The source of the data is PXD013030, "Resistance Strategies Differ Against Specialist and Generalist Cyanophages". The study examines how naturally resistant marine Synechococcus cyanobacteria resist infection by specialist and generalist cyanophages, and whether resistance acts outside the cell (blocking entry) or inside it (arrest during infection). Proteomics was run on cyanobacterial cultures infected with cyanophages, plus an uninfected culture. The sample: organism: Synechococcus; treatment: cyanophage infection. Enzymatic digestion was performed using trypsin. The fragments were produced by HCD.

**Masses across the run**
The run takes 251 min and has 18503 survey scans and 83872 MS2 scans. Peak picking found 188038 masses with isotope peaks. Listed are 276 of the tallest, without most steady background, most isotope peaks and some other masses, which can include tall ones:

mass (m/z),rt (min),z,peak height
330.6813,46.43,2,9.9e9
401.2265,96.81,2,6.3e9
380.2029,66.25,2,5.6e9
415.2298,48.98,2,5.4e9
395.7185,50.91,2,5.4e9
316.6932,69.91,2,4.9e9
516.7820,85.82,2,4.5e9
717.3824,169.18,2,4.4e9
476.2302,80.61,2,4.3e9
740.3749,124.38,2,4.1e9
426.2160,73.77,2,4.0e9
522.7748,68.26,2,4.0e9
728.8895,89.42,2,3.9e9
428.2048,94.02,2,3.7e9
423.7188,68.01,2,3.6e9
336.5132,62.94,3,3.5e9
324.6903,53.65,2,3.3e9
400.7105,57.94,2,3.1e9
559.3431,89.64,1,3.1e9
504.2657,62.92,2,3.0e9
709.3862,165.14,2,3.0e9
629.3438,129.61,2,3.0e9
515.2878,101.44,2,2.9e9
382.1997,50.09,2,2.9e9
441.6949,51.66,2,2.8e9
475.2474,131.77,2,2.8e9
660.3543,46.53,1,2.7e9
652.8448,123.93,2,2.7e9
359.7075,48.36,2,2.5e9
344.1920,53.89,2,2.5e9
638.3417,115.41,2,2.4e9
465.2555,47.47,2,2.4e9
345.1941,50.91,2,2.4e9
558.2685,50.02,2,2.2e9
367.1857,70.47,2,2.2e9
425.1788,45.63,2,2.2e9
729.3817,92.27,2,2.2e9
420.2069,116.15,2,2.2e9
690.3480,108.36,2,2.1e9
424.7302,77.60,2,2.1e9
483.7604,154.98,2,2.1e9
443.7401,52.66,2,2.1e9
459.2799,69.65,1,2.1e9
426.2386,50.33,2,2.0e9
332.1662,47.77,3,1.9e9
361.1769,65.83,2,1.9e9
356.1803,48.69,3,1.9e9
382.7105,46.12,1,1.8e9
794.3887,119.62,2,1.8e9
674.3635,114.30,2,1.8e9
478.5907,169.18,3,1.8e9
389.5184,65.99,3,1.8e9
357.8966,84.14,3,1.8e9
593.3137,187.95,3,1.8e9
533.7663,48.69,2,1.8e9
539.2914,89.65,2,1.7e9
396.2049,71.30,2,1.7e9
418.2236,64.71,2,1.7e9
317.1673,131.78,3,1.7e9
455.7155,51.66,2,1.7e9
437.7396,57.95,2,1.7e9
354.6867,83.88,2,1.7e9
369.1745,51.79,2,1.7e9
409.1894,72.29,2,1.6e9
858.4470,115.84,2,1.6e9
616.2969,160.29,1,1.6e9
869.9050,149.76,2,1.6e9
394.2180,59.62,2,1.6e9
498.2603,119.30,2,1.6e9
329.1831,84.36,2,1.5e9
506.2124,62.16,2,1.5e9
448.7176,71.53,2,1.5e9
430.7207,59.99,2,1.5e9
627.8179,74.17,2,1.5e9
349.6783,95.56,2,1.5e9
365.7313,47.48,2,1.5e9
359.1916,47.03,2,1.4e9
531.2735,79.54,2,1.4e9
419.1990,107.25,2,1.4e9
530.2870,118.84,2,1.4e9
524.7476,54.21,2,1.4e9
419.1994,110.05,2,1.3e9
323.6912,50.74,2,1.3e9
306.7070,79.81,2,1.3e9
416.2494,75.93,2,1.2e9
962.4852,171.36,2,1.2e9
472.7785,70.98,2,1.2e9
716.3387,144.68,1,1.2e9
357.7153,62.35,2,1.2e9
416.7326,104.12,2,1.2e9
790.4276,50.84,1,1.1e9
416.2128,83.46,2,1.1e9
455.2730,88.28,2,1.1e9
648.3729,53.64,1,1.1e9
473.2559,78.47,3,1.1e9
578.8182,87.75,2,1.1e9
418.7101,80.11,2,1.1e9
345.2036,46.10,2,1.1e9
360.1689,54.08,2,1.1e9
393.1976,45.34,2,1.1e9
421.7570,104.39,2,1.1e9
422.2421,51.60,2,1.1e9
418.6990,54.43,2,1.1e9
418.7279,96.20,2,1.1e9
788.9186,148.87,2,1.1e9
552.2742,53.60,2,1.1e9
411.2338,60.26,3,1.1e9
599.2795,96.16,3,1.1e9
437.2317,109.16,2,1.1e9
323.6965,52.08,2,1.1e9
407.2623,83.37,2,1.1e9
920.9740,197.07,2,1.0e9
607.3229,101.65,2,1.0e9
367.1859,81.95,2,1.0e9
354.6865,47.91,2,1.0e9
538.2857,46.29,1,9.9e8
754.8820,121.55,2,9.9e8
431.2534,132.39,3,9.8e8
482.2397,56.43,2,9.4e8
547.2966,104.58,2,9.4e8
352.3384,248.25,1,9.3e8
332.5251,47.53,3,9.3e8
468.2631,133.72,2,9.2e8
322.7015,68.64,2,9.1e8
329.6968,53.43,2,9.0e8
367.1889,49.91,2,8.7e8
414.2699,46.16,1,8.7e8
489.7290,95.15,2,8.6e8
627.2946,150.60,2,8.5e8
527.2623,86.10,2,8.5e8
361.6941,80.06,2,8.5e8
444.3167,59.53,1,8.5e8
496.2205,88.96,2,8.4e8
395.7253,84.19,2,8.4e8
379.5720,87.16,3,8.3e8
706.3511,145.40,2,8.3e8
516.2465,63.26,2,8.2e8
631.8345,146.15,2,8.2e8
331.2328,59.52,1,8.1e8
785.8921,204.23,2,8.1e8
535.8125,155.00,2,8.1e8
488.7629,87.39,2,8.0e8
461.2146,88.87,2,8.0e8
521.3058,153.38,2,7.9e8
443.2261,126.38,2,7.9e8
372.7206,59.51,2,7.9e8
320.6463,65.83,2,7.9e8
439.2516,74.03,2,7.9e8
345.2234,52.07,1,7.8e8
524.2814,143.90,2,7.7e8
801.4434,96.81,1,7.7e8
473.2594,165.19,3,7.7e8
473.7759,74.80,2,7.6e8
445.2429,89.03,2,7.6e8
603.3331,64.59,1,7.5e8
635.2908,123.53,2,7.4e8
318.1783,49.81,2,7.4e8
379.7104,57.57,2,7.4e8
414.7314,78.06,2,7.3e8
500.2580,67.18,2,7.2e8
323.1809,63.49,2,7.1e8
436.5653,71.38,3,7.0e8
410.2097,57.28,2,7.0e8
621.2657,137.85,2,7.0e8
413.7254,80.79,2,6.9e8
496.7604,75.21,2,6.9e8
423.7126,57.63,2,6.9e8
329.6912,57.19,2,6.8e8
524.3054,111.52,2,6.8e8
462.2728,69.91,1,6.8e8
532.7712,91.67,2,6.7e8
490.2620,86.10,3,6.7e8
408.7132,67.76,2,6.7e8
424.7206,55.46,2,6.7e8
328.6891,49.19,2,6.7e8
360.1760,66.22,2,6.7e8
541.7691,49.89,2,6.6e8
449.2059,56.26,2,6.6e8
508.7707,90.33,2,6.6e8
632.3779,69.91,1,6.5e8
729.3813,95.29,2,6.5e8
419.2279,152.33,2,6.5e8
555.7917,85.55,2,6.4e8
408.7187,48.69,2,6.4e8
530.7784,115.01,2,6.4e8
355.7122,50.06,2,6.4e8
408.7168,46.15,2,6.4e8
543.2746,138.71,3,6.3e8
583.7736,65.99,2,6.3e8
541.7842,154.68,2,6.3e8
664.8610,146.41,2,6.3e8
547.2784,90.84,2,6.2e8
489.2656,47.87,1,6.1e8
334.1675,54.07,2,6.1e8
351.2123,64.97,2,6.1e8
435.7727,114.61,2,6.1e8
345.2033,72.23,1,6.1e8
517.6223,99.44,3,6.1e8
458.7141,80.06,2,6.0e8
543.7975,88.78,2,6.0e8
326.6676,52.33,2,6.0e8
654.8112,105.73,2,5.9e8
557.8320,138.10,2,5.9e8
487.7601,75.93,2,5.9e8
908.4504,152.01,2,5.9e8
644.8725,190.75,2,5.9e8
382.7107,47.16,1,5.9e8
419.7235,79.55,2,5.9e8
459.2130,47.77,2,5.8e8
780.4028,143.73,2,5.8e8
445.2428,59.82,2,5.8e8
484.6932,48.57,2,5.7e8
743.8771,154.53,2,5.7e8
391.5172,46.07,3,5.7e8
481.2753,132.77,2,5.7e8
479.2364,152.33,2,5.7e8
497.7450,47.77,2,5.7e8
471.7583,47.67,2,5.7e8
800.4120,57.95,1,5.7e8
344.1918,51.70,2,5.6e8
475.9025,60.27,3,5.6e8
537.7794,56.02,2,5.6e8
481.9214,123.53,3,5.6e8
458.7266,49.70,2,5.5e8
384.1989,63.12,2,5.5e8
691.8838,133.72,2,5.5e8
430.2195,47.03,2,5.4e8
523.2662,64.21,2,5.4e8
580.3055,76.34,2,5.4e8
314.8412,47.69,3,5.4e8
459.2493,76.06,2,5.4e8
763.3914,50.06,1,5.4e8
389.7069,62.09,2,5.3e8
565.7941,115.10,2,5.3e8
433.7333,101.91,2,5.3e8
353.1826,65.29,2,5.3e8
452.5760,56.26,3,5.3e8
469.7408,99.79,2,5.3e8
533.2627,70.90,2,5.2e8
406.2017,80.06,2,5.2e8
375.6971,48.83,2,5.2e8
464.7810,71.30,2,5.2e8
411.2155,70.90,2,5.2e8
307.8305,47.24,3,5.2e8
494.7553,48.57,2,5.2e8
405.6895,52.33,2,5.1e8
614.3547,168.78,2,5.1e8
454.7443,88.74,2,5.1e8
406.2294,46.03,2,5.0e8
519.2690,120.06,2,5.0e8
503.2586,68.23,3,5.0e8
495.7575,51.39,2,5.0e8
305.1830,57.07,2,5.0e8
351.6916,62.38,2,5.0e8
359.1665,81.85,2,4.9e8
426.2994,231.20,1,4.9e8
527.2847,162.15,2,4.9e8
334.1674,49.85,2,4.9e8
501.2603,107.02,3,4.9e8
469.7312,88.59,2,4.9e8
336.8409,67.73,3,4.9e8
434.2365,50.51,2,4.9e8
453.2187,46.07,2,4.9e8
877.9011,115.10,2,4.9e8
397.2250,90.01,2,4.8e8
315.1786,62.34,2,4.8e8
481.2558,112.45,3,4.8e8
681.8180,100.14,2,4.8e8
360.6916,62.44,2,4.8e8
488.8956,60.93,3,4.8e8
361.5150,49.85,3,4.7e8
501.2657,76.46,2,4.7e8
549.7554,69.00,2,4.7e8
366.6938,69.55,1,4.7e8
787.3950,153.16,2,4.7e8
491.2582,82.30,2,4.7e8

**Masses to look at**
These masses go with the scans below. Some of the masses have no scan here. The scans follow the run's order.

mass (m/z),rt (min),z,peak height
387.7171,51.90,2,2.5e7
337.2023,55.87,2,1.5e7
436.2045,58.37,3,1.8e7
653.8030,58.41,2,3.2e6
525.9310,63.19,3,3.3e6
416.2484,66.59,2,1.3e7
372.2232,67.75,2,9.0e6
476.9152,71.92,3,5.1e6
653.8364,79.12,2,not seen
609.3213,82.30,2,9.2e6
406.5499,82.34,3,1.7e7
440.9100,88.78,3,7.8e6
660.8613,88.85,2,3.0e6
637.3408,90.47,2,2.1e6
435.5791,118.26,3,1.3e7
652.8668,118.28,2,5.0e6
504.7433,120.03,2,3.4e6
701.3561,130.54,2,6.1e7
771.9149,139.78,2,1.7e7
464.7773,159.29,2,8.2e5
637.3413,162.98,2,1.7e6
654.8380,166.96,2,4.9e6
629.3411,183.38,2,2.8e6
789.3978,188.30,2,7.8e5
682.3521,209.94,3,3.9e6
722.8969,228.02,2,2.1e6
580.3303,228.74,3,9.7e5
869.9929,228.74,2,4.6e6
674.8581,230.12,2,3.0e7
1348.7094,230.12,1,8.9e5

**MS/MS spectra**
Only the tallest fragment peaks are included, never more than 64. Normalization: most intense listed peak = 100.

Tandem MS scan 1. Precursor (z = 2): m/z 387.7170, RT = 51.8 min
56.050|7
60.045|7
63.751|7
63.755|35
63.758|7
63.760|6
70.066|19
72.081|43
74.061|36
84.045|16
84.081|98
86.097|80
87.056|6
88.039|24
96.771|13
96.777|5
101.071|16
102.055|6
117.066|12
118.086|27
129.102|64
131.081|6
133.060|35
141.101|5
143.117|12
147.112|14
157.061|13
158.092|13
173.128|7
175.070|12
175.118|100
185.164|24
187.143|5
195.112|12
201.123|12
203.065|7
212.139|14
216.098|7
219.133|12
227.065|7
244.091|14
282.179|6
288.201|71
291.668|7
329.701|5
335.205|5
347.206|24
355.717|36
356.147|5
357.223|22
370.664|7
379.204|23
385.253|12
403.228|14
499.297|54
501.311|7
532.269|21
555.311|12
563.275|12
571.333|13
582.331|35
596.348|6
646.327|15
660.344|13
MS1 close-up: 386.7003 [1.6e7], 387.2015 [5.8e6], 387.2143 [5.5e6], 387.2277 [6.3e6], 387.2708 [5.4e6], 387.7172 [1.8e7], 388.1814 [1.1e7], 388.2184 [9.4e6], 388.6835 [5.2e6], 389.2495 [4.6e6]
Explained peaks: no assignments
Sequence: unidentified

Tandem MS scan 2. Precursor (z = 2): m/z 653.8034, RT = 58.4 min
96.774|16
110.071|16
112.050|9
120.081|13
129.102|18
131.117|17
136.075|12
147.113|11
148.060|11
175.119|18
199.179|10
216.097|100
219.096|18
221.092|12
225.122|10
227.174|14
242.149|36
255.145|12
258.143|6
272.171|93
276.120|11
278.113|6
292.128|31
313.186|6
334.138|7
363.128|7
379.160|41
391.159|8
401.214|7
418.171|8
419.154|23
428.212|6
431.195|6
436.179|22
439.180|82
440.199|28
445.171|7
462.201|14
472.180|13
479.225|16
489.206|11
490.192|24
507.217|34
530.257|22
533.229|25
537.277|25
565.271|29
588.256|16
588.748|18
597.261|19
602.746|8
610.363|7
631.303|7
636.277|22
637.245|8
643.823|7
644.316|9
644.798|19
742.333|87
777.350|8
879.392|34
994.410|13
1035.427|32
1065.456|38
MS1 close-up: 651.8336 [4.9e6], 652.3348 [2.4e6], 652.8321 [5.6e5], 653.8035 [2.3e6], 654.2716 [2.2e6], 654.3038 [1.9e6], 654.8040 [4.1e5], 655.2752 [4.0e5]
Explained peaks:
175.119,y1
272.171,y2
401.214,y3
530.257,y4
742.333,y6
879.392,y7
440.199,y7(2+)
994.410,y8
1065.456,y9
533.229,y9(2+)
597.261,y10(2+)
242.149,b2
313.186,b3
428.212,b4
565.271,b5
777.350,b7
1035.427,b9
255.145,y2-NH3
431.195,y7-H2O(2+)
588.256,y10-H2O(2+)
588.748,y10-NH3(2+)
225.122,b2-NH3
644.316,b6-H2O
537.277,a5
644.798,p-H2O(2+)
110.071,imm H
Sequence: IQADHPDEEPR (prob. 0.99)

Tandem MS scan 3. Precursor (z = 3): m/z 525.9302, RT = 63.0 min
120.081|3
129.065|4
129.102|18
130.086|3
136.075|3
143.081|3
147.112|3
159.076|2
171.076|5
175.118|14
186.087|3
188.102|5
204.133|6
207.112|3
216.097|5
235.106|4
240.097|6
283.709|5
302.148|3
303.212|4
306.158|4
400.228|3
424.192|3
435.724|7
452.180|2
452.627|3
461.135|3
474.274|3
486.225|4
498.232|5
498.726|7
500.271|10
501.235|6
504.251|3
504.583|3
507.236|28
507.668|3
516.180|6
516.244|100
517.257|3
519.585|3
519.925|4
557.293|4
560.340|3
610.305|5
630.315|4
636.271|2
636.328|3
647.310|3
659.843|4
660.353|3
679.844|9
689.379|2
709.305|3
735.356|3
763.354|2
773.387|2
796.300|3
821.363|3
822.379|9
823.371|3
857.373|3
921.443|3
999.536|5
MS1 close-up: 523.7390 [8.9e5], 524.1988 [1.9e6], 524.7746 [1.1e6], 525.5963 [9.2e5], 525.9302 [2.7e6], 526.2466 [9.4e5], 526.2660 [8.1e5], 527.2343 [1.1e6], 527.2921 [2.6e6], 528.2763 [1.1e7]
Explained peaks:
175.118,y1
507.236,y4
636.271,y5
796.300,y6
519.925,p-H2O(3+)
Sequence: RKPIVDAC(+57.02)ETC(+57.02)AR (prob. 0.90)

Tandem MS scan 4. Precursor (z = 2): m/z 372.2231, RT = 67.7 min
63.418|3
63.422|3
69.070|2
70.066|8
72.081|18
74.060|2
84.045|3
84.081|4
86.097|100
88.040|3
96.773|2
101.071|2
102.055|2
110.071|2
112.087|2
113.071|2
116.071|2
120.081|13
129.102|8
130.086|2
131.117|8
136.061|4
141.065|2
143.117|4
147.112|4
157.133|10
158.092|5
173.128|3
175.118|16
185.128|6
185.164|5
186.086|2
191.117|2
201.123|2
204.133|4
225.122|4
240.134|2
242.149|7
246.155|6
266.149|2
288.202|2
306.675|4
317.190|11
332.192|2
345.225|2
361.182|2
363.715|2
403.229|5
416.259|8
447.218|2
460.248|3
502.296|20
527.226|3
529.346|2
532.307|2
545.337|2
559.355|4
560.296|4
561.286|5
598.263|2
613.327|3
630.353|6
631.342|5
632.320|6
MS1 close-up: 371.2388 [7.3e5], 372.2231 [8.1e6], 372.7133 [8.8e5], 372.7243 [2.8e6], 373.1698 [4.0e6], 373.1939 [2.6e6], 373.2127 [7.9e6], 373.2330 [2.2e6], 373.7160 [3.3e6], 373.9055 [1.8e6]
Explained peaks:
175.118,y1
246.155,y2
345.225,y3
630.353,y6
185.128,b2
158.092,y1-NH3
613.327,y6-NH3
306.675,y6-H2O(2+)
157.133,a2
72.081,imm V
86.097,imm L/I
88.040,imm D
112.087,imm R-NH3
Sequence: IADVVAR (prob. 0.90)

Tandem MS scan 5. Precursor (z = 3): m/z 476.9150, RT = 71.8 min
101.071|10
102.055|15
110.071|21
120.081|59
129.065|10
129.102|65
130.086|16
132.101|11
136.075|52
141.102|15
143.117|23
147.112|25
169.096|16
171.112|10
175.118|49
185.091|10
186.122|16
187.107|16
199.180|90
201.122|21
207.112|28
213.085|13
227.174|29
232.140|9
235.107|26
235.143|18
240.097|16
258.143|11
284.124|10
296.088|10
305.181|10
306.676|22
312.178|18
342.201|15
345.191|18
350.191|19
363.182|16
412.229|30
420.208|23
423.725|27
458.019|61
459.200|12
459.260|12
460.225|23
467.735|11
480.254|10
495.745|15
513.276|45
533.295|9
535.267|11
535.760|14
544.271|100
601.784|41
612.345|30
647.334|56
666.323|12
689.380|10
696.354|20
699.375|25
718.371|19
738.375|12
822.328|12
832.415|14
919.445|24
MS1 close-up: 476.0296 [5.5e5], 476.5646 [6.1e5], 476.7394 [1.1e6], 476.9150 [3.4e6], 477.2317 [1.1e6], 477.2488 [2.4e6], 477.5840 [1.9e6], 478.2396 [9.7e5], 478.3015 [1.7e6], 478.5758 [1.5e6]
Explained peaks:
175.118,y1
312.178,y2
647.334,y5
718.371,y6
832.415,y7
919.445,y8
460.225,y8(2+)
495.745,y9(2+)
544.271,y10(2+)
363.182,y10(3+)
601.784,y11(2+)
227.174,b2
342.201,b3
535.267,y10-H2O(2+)
535.760,y10-NH3(2+)
199.180,a2
284.124,int DPA
110.071,imm H
Sequence: LLDPASNAPTHHR (prob. 0.99)

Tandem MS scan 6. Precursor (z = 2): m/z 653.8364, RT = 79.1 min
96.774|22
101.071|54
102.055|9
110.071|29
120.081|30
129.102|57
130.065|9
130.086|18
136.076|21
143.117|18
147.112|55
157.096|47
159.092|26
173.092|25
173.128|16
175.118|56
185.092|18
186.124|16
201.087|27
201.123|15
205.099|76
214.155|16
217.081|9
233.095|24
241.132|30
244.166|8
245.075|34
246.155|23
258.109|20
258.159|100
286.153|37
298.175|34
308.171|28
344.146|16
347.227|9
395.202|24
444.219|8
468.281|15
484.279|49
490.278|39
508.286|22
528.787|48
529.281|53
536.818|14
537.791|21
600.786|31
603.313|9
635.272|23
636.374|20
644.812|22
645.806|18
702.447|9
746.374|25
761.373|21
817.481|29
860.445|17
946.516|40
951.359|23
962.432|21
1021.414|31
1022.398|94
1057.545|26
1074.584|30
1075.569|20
Explained peaks: no assignments
Sequence: unknown

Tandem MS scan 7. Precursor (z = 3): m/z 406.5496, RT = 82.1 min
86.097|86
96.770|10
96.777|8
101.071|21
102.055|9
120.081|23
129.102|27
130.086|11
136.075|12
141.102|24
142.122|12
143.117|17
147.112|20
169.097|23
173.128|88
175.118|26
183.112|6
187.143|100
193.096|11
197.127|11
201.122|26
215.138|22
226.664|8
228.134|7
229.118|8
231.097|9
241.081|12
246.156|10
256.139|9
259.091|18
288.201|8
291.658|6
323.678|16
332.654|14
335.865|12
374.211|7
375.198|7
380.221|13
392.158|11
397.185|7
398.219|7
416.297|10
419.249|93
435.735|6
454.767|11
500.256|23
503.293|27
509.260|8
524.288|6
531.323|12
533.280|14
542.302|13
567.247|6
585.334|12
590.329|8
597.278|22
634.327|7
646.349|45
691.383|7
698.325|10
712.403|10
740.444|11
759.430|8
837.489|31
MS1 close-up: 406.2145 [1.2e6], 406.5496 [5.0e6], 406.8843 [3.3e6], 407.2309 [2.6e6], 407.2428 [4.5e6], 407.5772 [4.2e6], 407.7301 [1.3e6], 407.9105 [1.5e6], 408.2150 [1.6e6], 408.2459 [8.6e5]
Explained peaks:
175.118,y1
416.297,y3
531.323,y4
646.349,y5
323.678,y5(2+)
759.430,y6
380.221,y6(2+)
509.260,y8(2+)
201.122,b2
435.735,y7-H2O(2+)
500.256,y8-H2O(2+)
183.112,b2-H2O
173.128,a2
86.097,imm L/I
102.055,imm E
Sequence: TVEEIN(+0.98)DLKR (prob. 0.99)

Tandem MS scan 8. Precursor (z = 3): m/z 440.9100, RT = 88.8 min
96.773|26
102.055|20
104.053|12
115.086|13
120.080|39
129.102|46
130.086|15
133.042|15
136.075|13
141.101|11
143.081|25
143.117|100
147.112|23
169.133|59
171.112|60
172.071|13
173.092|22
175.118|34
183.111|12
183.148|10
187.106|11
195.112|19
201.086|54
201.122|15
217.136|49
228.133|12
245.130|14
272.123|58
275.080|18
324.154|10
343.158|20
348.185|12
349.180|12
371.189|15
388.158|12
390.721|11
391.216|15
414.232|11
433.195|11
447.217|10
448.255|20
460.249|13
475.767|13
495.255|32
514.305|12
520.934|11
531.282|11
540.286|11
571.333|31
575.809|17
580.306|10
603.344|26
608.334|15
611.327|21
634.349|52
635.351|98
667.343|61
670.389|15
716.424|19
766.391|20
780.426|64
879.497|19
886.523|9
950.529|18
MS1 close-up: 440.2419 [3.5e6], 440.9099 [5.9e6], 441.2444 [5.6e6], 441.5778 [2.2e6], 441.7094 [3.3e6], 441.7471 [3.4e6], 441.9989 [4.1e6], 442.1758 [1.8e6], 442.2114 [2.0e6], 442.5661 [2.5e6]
Explained peaks:
147.112,y1
580.306,y4
667.343,y5
780.426,y6
390.721,y6(2+)
879.497,y7
950.529,y8
475.767,y8(2+)
540.286,y9(2+)
575.809,y10(2+)
611.327,y11(2+)
171.112,b2
371.189,b4
129.102,y1-H2O
130.086,y1-NH3
603.344,y5-CH4SO
716.424,y6-CH4SO
531.282,y9-H2O(2+)
143.117,a2
272.123,int AAE
343.158,int AAEA
102.055,imm E
104.053,imm M
Sequence: VAAEAVLSM(+15.99)TK(+57.02)K (prob. 0.75)

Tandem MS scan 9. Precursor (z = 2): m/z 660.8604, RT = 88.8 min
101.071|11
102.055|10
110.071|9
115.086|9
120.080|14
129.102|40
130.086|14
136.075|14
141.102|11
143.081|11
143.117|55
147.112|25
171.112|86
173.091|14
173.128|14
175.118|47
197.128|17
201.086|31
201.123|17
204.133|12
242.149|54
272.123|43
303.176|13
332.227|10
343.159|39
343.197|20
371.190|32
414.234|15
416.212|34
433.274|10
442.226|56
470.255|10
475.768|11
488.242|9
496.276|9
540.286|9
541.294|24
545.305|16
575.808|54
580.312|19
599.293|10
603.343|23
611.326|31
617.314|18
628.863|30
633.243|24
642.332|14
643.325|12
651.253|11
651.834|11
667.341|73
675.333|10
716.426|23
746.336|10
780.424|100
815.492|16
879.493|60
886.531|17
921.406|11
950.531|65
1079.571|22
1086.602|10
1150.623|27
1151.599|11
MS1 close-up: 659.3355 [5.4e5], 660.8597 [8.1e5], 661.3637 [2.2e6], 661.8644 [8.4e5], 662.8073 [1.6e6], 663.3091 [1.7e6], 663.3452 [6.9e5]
Explained peaks:
147.112,y1
332.227,y2
433.274,y3
580.312,y4
667.341,y5
780.424,y6
879.493,y7
950.531,y8
475.768,y8(2+)
1079.571,y9
540.286,y9(2+)
575.808,y10(2+)
611.326,y11(2+)
171.112,b2
242.149,b3
371.190,b4
442.226,b5
541.294,b6
129.102,y1-H2O
130.086,y1-NH3
603.343,y5-CH4SO
716.426,y6-CH4SO
815.492,y7-CH4SO
886.531,y8-CH4SO
143.117,a2
343.197,a4
414.234,a5
628.863,p-CH4SO(2+)
115.086,int AA-CO
143.081,int AA
173.091,int AE-CO
173.128,int LS-CO
201.086,int AE
201.123,int LS
272.123,int AAE
343.159,int AAEA
102.055,imm E
Sequence: VAAEAVLSM(+15.99)TK(+57.02)K (prob. 0.75)

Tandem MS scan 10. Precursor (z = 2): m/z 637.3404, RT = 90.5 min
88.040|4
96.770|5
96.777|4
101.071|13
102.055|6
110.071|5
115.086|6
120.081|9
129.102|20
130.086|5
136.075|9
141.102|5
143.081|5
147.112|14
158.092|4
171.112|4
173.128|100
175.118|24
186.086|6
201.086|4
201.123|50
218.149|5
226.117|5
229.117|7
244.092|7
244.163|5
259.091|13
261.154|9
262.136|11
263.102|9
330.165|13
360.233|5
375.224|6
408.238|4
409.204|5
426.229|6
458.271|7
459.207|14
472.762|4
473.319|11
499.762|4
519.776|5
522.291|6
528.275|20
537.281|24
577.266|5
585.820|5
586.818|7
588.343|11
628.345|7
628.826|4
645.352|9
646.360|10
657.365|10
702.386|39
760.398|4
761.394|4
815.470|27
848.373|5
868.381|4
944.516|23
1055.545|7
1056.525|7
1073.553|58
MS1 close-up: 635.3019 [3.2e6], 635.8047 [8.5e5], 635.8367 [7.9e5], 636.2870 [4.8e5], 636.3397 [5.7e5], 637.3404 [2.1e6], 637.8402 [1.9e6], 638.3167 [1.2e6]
Relative to scan 7, this peptide measures about 56.04 Da heavier. The peaks in common include that scan's b2 and y1. Shifted by that mass, divided by the ion's charge: scan 7's y5 to 702.386, y6 to 815.470, y6(2+) to 408.238, y8(2+) to 537.281.
Explained peaks:
175.118,y1
360.233,y2
473.319,y3
588.343,y4
702.386,y5
815.470,y6
408.238,y6(2+)
944.516,y7
472.762,y7(2+)
1073.553,y8
537.281,y8(2+)
586.818,y9(2+)
201.123,b2
330.165,b3
459.207,b4
158.092,y1-NH3
1055.545,y8-H2O
1056.525,y8-NH3
528.275,y8-H2O(2+)
173.128,a2
628.826,p-NH3(2+)
229.117,int VE
259.091,int EE
88.040,imm D
102.055,imm E
Sequence: TVEEINDLK(+57.02)R (prob. 0.90)

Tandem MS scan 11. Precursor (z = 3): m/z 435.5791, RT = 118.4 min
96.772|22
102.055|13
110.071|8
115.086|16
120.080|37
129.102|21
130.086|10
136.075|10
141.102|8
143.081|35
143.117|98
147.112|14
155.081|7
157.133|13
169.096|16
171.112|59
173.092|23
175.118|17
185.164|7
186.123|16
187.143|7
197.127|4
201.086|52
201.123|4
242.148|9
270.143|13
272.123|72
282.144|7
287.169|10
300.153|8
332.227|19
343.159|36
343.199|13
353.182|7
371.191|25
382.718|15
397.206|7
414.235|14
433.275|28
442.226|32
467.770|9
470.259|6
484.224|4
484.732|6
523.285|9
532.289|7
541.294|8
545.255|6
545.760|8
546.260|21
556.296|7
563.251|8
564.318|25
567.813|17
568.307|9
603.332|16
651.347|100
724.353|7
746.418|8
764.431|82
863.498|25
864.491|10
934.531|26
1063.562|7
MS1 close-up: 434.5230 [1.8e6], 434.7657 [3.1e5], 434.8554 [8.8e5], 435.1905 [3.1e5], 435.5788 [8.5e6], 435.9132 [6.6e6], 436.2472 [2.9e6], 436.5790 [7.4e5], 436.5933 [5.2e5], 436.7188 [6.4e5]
Explained peaks:
147.112,y1
332.227,y2
433.275,y3
564.318,y4
651.347,y5
764.431,y6
382.718,y6(2+)
863.498,y7
934.531,y8
467.770,y8(2+)
532.289,y9(2+)
567.813,y10(2+)
603.332,y11(2+)
171.112,b2
242.148,b3
371.191,b4
442.226,b5
541.294,b6
129.102,y1-H2O
130.086,y1-NH3
746.418,y6-H2O
353.182,b4-H2O
523.285,b6-H2O
143.117,a2
414.235,a5
115.086,int AA-CO
143.081,int AA
173.092,int AE-CO
201.086,int AE
201.123,int LS
272.123,int AAE
282.144,int EAV-H2O
287.169,int TK(+57.02)
300.153,int EAV
343.159,int AAEA
102.055,imm E
Sequence: VAAEAVLSMTK(+57.02)K (prob. 0.90)

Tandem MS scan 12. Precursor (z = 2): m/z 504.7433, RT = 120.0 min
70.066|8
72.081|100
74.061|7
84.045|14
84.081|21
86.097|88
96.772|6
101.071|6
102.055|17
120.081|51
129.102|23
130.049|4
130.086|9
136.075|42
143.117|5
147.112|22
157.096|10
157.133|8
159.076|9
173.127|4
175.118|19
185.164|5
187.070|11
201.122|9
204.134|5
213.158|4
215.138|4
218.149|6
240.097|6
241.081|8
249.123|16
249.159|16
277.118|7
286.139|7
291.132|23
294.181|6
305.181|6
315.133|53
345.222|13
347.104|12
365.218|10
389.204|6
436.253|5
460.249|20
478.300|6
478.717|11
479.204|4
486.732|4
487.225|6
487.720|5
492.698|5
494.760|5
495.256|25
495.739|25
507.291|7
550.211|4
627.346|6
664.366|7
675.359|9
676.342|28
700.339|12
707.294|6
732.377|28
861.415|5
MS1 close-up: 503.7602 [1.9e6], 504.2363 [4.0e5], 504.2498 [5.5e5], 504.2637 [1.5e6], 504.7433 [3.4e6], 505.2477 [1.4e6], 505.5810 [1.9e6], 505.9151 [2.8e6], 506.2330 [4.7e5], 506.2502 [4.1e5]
Explained peaks:
175.118,y1
675.359,y5
732.377,y6
861.415,y7
277.118,b2
249.123,a2
495.739,p-H2O(2+)
72.081,imm V
84.045,imm E-H2O
101.071,imm Q
102.055,imm E
120.081,imm F
Sequence: FEGSWQVR (prob. 0.90)

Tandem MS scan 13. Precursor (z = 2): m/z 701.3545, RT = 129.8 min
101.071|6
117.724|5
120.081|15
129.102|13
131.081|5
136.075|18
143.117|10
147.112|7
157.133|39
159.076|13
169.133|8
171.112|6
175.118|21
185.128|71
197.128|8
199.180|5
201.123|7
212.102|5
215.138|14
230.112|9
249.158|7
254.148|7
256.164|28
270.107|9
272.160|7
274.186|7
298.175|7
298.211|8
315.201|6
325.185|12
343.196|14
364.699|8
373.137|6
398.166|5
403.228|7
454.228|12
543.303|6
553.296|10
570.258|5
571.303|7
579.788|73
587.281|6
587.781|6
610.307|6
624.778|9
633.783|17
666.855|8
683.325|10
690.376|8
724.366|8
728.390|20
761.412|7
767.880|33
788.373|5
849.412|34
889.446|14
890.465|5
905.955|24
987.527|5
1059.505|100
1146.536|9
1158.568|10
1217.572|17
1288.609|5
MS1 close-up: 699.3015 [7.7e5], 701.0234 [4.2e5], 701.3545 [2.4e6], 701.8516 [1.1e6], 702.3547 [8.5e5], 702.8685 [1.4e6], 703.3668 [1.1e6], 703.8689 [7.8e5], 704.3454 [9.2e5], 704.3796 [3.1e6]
Explained peaks:
175.118,y1
690.376,y6
761.412,y7
1158.568,y11
579.788,y11(2+)
215.138,a2
101.071,imm Q
Sequence: ELPGDQASIDLSR picked at isotope +1 (prob. 0.70)

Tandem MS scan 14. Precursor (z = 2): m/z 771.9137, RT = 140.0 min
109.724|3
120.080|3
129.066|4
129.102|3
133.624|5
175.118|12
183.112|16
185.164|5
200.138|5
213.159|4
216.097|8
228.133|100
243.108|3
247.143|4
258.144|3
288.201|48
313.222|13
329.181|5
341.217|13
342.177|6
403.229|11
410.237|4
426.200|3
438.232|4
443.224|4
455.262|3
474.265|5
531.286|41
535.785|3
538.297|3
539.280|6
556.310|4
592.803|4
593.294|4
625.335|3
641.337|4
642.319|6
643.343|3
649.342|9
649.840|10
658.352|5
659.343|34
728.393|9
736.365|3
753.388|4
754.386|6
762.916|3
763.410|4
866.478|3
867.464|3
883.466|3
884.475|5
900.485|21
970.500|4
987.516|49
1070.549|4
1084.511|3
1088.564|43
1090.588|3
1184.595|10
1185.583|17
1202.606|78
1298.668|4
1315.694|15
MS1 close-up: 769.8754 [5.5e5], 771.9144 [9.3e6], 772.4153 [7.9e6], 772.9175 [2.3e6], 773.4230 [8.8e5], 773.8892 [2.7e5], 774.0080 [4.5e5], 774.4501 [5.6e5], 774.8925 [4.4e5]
Explained peaks:
175.118,y1
288.201,y2
403.229,y3
474.265,y4
531.286,y5
659.343,y6
900.485,y8
987.516,y9
1088.564,y10
1202.606,y11
1315.694,y12
658.352,y12(2+)
129.066,b2
228.133,b3
341.217,b4
455.262,b5
556.310,b6
643.343,b7
884.475,b9
641.337,y6-H2O
642.319,y6-NH3
883.466,y8-NH3
970.500,y9-NH3
1070.549,y10-H2O
535.785,y10-H2O(2+)
1184.595,y11-H2O
1185.583,y11-NH3
592.803,y11-H2O(2+)
593.294,y11-NH3(2+)
1298.668,y12-NH3
649.342,y12-H2O(2+)
649.840,y12-NH3(2+)
438.232,b5-NH3
538.297,b6-H2O
539.280,b6-NH3
753.388,b8-H2O
200.138,a3
313.222,a4
185.164,int VI-CO
213.159,int VI
216.097,int NT
329.181,int INT
Sequence: GAVINTSQLQGADLR (prob. 0.99)

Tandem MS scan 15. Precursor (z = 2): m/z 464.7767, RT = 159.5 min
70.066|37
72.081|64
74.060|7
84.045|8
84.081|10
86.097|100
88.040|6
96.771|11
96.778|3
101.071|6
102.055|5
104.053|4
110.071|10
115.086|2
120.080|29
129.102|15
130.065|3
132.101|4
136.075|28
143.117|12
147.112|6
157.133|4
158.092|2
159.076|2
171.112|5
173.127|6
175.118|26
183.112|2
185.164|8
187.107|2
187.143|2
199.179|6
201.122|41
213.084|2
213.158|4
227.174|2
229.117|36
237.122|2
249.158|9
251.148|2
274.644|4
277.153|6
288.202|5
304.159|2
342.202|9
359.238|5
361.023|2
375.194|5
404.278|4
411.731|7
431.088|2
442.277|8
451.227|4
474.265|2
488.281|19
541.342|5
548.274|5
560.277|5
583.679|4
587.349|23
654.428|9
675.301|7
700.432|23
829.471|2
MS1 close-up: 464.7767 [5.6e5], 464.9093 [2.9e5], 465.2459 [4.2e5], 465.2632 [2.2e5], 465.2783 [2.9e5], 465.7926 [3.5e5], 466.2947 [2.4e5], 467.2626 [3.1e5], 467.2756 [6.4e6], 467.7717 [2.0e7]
Explained peaks:
175.118,y1
288.202,y2
359.238,y3
474.265,y4
587.349,y5
700.432,y6
229.117,b2
342.202,b3
158.092,y1-NH3
201.122,a2
86.097,imm L/I
88.040,imm D
Sequence: LDLLN(+0.98)ALR (prob. 0.99)

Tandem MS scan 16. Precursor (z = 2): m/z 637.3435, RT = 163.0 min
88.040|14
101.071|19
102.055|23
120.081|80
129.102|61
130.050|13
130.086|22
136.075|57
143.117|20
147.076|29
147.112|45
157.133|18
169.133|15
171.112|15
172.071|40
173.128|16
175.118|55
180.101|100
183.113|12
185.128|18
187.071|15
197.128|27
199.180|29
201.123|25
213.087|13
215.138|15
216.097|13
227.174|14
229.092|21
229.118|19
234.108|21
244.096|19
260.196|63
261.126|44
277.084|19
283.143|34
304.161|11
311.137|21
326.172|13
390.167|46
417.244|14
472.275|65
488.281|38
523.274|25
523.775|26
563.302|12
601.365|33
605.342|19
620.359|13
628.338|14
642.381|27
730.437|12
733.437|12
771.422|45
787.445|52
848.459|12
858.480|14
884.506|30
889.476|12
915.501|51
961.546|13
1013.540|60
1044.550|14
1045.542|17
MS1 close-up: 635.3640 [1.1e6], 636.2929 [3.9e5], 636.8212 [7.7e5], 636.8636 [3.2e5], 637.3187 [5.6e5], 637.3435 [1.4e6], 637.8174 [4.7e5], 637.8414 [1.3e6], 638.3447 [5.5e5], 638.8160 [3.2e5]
Explained peaks:
147.112,y1
260.196,y2
472.275,y4
642.381,y6
771.422,y7
884.506,y8
1013.540,y9
261.126,b2
390.167,b3
129.102,y1-H2O
130.086,y1-NH3
197.128,b2-CH4SO
326.172,b3-CH4SO
605.342,p-CH4SO(2+)
88.040,imm D
102.055,imm E
Sequence: IM(+15.99)EIEGLPDLK (prob. 0.90)

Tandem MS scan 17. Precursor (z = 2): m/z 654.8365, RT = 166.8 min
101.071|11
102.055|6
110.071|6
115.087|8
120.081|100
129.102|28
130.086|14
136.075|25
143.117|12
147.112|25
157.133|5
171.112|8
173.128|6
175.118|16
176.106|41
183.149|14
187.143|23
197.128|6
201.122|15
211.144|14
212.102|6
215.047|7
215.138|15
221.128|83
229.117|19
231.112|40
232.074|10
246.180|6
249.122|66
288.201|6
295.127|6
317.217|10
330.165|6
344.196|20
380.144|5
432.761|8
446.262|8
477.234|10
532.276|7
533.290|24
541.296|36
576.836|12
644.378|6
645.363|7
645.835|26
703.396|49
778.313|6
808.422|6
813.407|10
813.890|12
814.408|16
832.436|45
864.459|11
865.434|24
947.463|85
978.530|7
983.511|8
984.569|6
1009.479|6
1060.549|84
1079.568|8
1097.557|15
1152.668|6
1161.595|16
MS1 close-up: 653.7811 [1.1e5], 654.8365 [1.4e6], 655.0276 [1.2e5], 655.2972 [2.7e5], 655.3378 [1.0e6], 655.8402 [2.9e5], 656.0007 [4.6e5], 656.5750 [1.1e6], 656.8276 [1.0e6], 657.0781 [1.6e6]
Explained peaks:
147.112,y1
246.180,y2
317.217,y3
446.262,y4
533.290,y5
703.396,y7
832.436,y8
947.463,y9
1060.549,y10
1161.595,y11
249.122,b2
477.234,b4
129.102,y1-H2O
130.086,y1-NH3
231.112,b2-H2O
344.196,b3-H2O
221.128,a2
645.835,p-H2O(2+)
143.117,int GL-CO
171.112,int GL
173.128,int LS-CO
187.143,int TL-CO
197.128,int TL-H2O
201.122,int LS
215.138,int TL
229.117,int LD
330.165,int TLD
102.055,imm E
120.081,imm F
Sequence: FTLDEGLSEAVK (prob. 0.99)

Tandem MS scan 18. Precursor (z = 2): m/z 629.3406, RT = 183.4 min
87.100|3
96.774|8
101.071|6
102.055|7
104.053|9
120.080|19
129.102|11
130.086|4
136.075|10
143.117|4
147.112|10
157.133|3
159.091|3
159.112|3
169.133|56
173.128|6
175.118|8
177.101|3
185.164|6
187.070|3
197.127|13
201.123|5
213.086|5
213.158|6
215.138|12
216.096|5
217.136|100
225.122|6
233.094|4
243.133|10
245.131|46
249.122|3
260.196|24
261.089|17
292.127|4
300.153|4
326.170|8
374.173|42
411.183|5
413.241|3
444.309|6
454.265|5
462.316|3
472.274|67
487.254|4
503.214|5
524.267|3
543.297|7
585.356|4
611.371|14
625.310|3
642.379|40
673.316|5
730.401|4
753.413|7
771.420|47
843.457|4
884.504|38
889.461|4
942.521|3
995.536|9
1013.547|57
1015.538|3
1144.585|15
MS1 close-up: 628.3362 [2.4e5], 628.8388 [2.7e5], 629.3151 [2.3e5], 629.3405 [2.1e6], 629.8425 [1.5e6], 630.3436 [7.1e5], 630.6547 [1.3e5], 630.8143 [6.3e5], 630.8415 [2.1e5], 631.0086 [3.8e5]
Relative to scan 16, this peptide measures about 16.01 Da lighter. Shared peaks include scan 16's y1, y2, y4, y6, y7, y8 and y9.
Explained peaks:
147.112,y1
260.196,y2
472.274,y4
585.356,y5
642.379,y6
771.420,y7
884.504,y8
1013.547,y9
1144.585,y10
245.131,b2
374.173,b3
487.254,b4
673.316,b6
129.102,y1-H2O
130.086,y1-NH3
454.265,y4-H2O
753.413,y7-H2O
995.536,y9-H2O
217.136,a2
187.070,int EG
213.086,int PD
215.138,int EI-CO
225.122,int EI-H2O
233.094,int ME-CO
243.133,int EI
261.089,int ME
300.153,int IEG
326.170,int LPD
503.214,int MEIE
102.055,imm E
104.053,imm M
Sequence: IMEIEGLPDLK (prob. 0.99)

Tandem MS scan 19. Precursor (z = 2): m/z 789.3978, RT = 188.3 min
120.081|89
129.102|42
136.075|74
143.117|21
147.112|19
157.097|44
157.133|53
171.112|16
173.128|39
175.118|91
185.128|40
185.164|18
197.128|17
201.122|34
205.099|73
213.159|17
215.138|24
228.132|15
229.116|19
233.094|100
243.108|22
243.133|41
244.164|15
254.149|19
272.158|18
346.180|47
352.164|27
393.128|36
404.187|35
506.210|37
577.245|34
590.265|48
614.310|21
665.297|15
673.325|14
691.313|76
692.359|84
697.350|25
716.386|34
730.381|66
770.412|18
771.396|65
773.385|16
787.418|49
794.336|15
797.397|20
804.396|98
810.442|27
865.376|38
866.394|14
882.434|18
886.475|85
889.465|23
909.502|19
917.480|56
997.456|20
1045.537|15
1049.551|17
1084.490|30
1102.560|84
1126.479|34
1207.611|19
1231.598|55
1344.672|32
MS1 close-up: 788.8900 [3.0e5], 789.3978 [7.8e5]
Explained peaks:
175.118,y1
404.187,y4
590.265,y5
691.313,y6
804.396,y7
917.480,y8
1045.537,y9
1102.560,y10
1231.598,y11
1344.672,y12
233.094,b2
346.180,b3
773.385,b7
205.099,a2
Sequence: TMLEGQILTWGGDR picked at isotope +1 (prob. 0.99)

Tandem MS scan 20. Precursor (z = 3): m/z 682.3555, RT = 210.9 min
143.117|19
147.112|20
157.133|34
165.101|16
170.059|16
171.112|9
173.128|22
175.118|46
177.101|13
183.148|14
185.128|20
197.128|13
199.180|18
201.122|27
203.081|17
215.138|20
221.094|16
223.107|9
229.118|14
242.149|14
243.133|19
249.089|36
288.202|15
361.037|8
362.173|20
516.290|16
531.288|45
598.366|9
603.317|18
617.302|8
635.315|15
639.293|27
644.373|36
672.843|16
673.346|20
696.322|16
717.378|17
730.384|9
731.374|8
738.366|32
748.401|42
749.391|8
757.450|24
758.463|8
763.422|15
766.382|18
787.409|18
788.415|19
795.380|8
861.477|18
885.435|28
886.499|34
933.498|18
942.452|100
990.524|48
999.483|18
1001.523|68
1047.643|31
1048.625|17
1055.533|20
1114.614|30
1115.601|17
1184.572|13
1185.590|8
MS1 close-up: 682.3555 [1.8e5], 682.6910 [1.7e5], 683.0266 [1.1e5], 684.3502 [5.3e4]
Explained peaks:
147.112,y1
639.293,y5
738.366,y6
885.435,y7
942.452,y8
1055.533,y9
1184.572,y10
749.391,y13(2+)
635.315,b5
748.401,b6
861.477,b7
990.524,b8
617.302,b5-H2O
730.384,b6-H2O
731.374,b6-NH3
Sequence: K(+57.02)AYQSLLELGFVDTEFK (prob. 0.40) / (+57.02)-KAYQSLLELGFVDTEFK (prob. 0.30)

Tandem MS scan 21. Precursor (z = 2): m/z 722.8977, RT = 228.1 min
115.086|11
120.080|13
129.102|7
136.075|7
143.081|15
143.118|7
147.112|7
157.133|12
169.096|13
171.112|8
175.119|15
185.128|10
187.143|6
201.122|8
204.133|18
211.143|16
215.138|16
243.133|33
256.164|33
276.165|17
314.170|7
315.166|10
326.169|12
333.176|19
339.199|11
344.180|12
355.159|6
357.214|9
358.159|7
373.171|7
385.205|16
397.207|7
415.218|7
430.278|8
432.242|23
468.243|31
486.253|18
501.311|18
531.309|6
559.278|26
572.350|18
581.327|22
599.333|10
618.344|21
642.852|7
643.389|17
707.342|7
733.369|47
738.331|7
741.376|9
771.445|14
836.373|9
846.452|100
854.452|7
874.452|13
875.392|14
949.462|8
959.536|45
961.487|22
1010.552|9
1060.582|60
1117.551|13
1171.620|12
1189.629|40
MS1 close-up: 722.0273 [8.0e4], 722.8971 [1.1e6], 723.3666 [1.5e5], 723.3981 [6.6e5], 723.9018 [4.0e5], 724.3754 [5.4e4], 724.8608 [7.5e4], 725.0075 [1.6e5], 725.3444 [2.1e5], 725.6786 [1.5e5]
Explained peaks:
147.112,y1
204.133,y2
333.176,y3
432.242,y4
531.309,y5
618.344,y6
733.369,y7
846.452,y8
959.536,y9
1060.582,y10
1189.629,y11
143.081,b2
256.164,b3
385.205,b4
486.253,b5
599.333,b6
129.102,y1-H2O
315.166,y3-H2O
415.218,y4-NH3
1171.620,y11-H2O
642.852,y12-H2O(2+)
468.243,b5-H2O
581.327,b6-H2O
115.086,a2
357.214,a4
157.133,int AI-CO
185.128,int AI
187.143,int TI-CO
215.138,int TI
243.133,int IE
314.170,int AIE
326.169,int IET-H2O
344.180,int IET
Sequence: AAIETIIDSVVEGK (prob. 0.99)

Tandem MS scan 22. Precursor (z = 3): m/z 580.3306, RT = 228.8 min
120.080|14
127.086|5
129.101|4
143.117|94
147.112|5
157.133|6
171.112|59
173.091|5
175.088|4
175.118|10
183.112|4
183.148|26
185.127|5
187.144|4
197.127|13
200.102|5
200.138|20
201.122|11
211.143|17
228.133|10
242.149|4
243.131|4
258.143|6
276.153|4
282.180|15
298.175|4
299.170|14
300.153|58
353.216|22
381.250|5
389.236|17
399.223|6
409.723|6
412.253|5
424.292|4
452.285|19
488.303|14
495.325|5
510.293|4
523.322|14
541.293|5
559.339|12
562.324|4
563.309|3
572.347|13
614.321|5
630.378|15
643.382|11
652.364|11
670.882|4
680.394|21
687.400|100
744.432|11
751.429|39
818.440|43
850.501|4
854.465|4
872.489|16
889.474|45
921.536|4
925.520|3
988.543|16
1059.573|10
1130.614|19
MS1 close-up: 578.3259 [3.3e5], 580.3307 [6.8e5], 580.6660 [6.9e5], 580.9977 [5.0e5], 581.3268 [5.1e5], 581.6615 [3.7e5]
Explained peaks:
147.112,y1
276.153,y2
389.236,y3
488.303,y4
559.339,y5
630.378,y6
687.400,y7
818.440,y8
409.723,y8(2+)
889.474,y9
988.543,y10
1059.573,y11
1130.614,y12
670.882,y14(2+)
171.112,b2
300.153,b3
399.223,b4
680.394,b7
751.429,b8
850.501,b9
921.536,b10
129.101,y1-H2O
258.143,y2-H2O
143.117,a2
157.133,int IA-CO
183.148,int PI-CO
185.127,int IA
197.127,int VP
200.102,int GAA
211.143,int PI
242.149,int AAV
243.131,int IE
282.180,int PIA
299.170,int GAAV
353.216,int PIAA
381.250,int VPIA
452.285,int PIAAV
523.322,int PIAAVA
Sequence: GIEVPIAAVAMGAAVIEK (prob. 0.99)

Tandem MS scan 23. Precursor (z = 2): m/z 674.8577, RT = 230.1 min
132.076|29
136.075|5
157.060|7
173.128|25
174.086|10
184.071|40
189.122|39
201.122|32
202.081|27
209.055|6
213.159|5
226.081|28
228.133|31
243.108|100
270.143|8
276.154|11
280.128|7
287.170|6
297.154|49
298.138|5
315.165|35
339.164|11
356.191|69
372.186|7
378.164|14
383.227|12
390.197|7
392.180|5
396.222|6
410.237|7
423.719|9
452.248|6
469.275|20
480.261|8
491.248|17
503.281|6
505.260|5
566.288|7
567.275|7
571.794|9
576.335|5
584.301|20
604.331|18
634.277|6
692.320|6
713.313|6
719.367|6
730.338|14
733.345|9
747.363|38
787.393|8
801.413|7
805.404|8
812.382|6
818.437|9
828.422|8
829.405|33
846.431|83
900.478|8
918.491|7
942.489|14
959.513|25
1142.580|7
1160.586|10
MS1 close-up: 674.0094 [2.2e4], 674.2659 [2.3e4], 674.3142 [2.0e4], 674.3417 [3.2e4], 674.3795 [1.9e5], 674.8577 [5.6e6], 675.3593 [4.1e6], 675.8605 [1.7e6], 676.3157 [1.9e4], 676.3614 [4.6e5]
Explained peaks:
189.122,y2
276.154,y3
390.197,y4
503.281,y5
243.108,b2
356.191,b3
469.275,b4
584.301,b5
747.363,b6
846.431,b7
959.513,b8
1160.586,b10
372.186,y4-H2O
226.081,b2-NH3
339.164,b3-NH3
452.248,b4-NH3
566.288,b5-H2O
567.275,b5-NH3
730.338,b6-NH3
828.422,b7-H2O
829.405,b7-NH3
942.489,b8-NH3
1142.580,b10-H2O
719.367,a6
818.437,a7
173.128,int SL-CO
174.086,int NS-CO
184.071,int NS-H2O
201.122,int SL
202.081,int NS
213.159,int VI
228.133,int IN
297.154,int INS-H2O
315.165,int INS
378.164,int DYV
392.180,int LDY
491.248,int LDYV
505.260,int LLDY
136.075,imm Y
Sequence: NQLLDYVINSLG (prob. 0.99)

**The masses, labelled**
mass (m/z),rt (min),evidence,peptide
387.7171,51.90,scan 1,unlabelled
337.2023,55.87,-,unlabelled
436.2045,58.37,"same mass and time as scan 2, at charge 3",IQADHPDEEPR
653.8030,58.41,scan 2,IQADHPDEEPR
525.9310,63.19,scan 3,RKPIVDAC(+57.02)ETC(+57.02)AR
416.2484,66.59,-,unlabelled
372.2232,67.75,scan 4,IADVVAR
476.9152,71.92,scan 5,LLDPASNAPTHHR
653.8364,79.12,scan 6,unlabelled
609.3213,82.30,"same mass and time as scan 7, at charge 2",TVEEIN(+0.98)DLKR
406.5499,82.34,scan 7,TVEEIN(+0.98)DLKR
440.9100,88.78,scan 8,VAAEAVLSM(+15.99)TK(+57.02)K (uncertain)
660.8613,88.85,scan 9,VAAEAVLSM(+15.99)TK(+57.02)K (uncertain)
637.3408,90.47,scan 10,TVEEINDLK(+57.02)R
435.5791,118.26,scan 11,VAAEAVLSMTK(+57.02)K
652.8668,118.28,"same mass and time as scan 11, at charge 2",VAAEAVLSMTK(+57.02)K
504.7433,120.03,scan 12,FEGSWQVR
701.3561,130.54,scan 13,ELPGDQASIDLSR picked at isotope +1 (uncertain)
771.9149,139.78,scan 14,GAVINTSQLQGADLR
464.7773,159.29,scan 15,LDLLN(+0.98)ALR
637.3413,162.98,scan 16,IM(+15.99)EIEGLPDLK
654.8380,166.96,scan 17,FTLDEGLSEAVK
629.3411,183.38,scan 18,IMEIEGLPDLK
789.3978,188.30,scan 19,TMLEGQILTWGGDR picked at isotope +1
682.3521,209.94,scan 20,K(+57.02)AYQSLLELGFVDTEFK (only a guess)
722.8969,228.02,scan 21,AAIETIIDSVVEGK
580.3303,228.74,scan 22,GIEVPIAAVAMGAAVIEK
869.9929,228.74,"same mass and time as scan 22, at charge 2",GIEVPIAAVAMGAAVIEK
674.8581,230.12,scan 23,NQLLDYVINSLG
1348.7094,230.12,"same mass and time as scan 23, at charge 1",NQLLDYVINSLG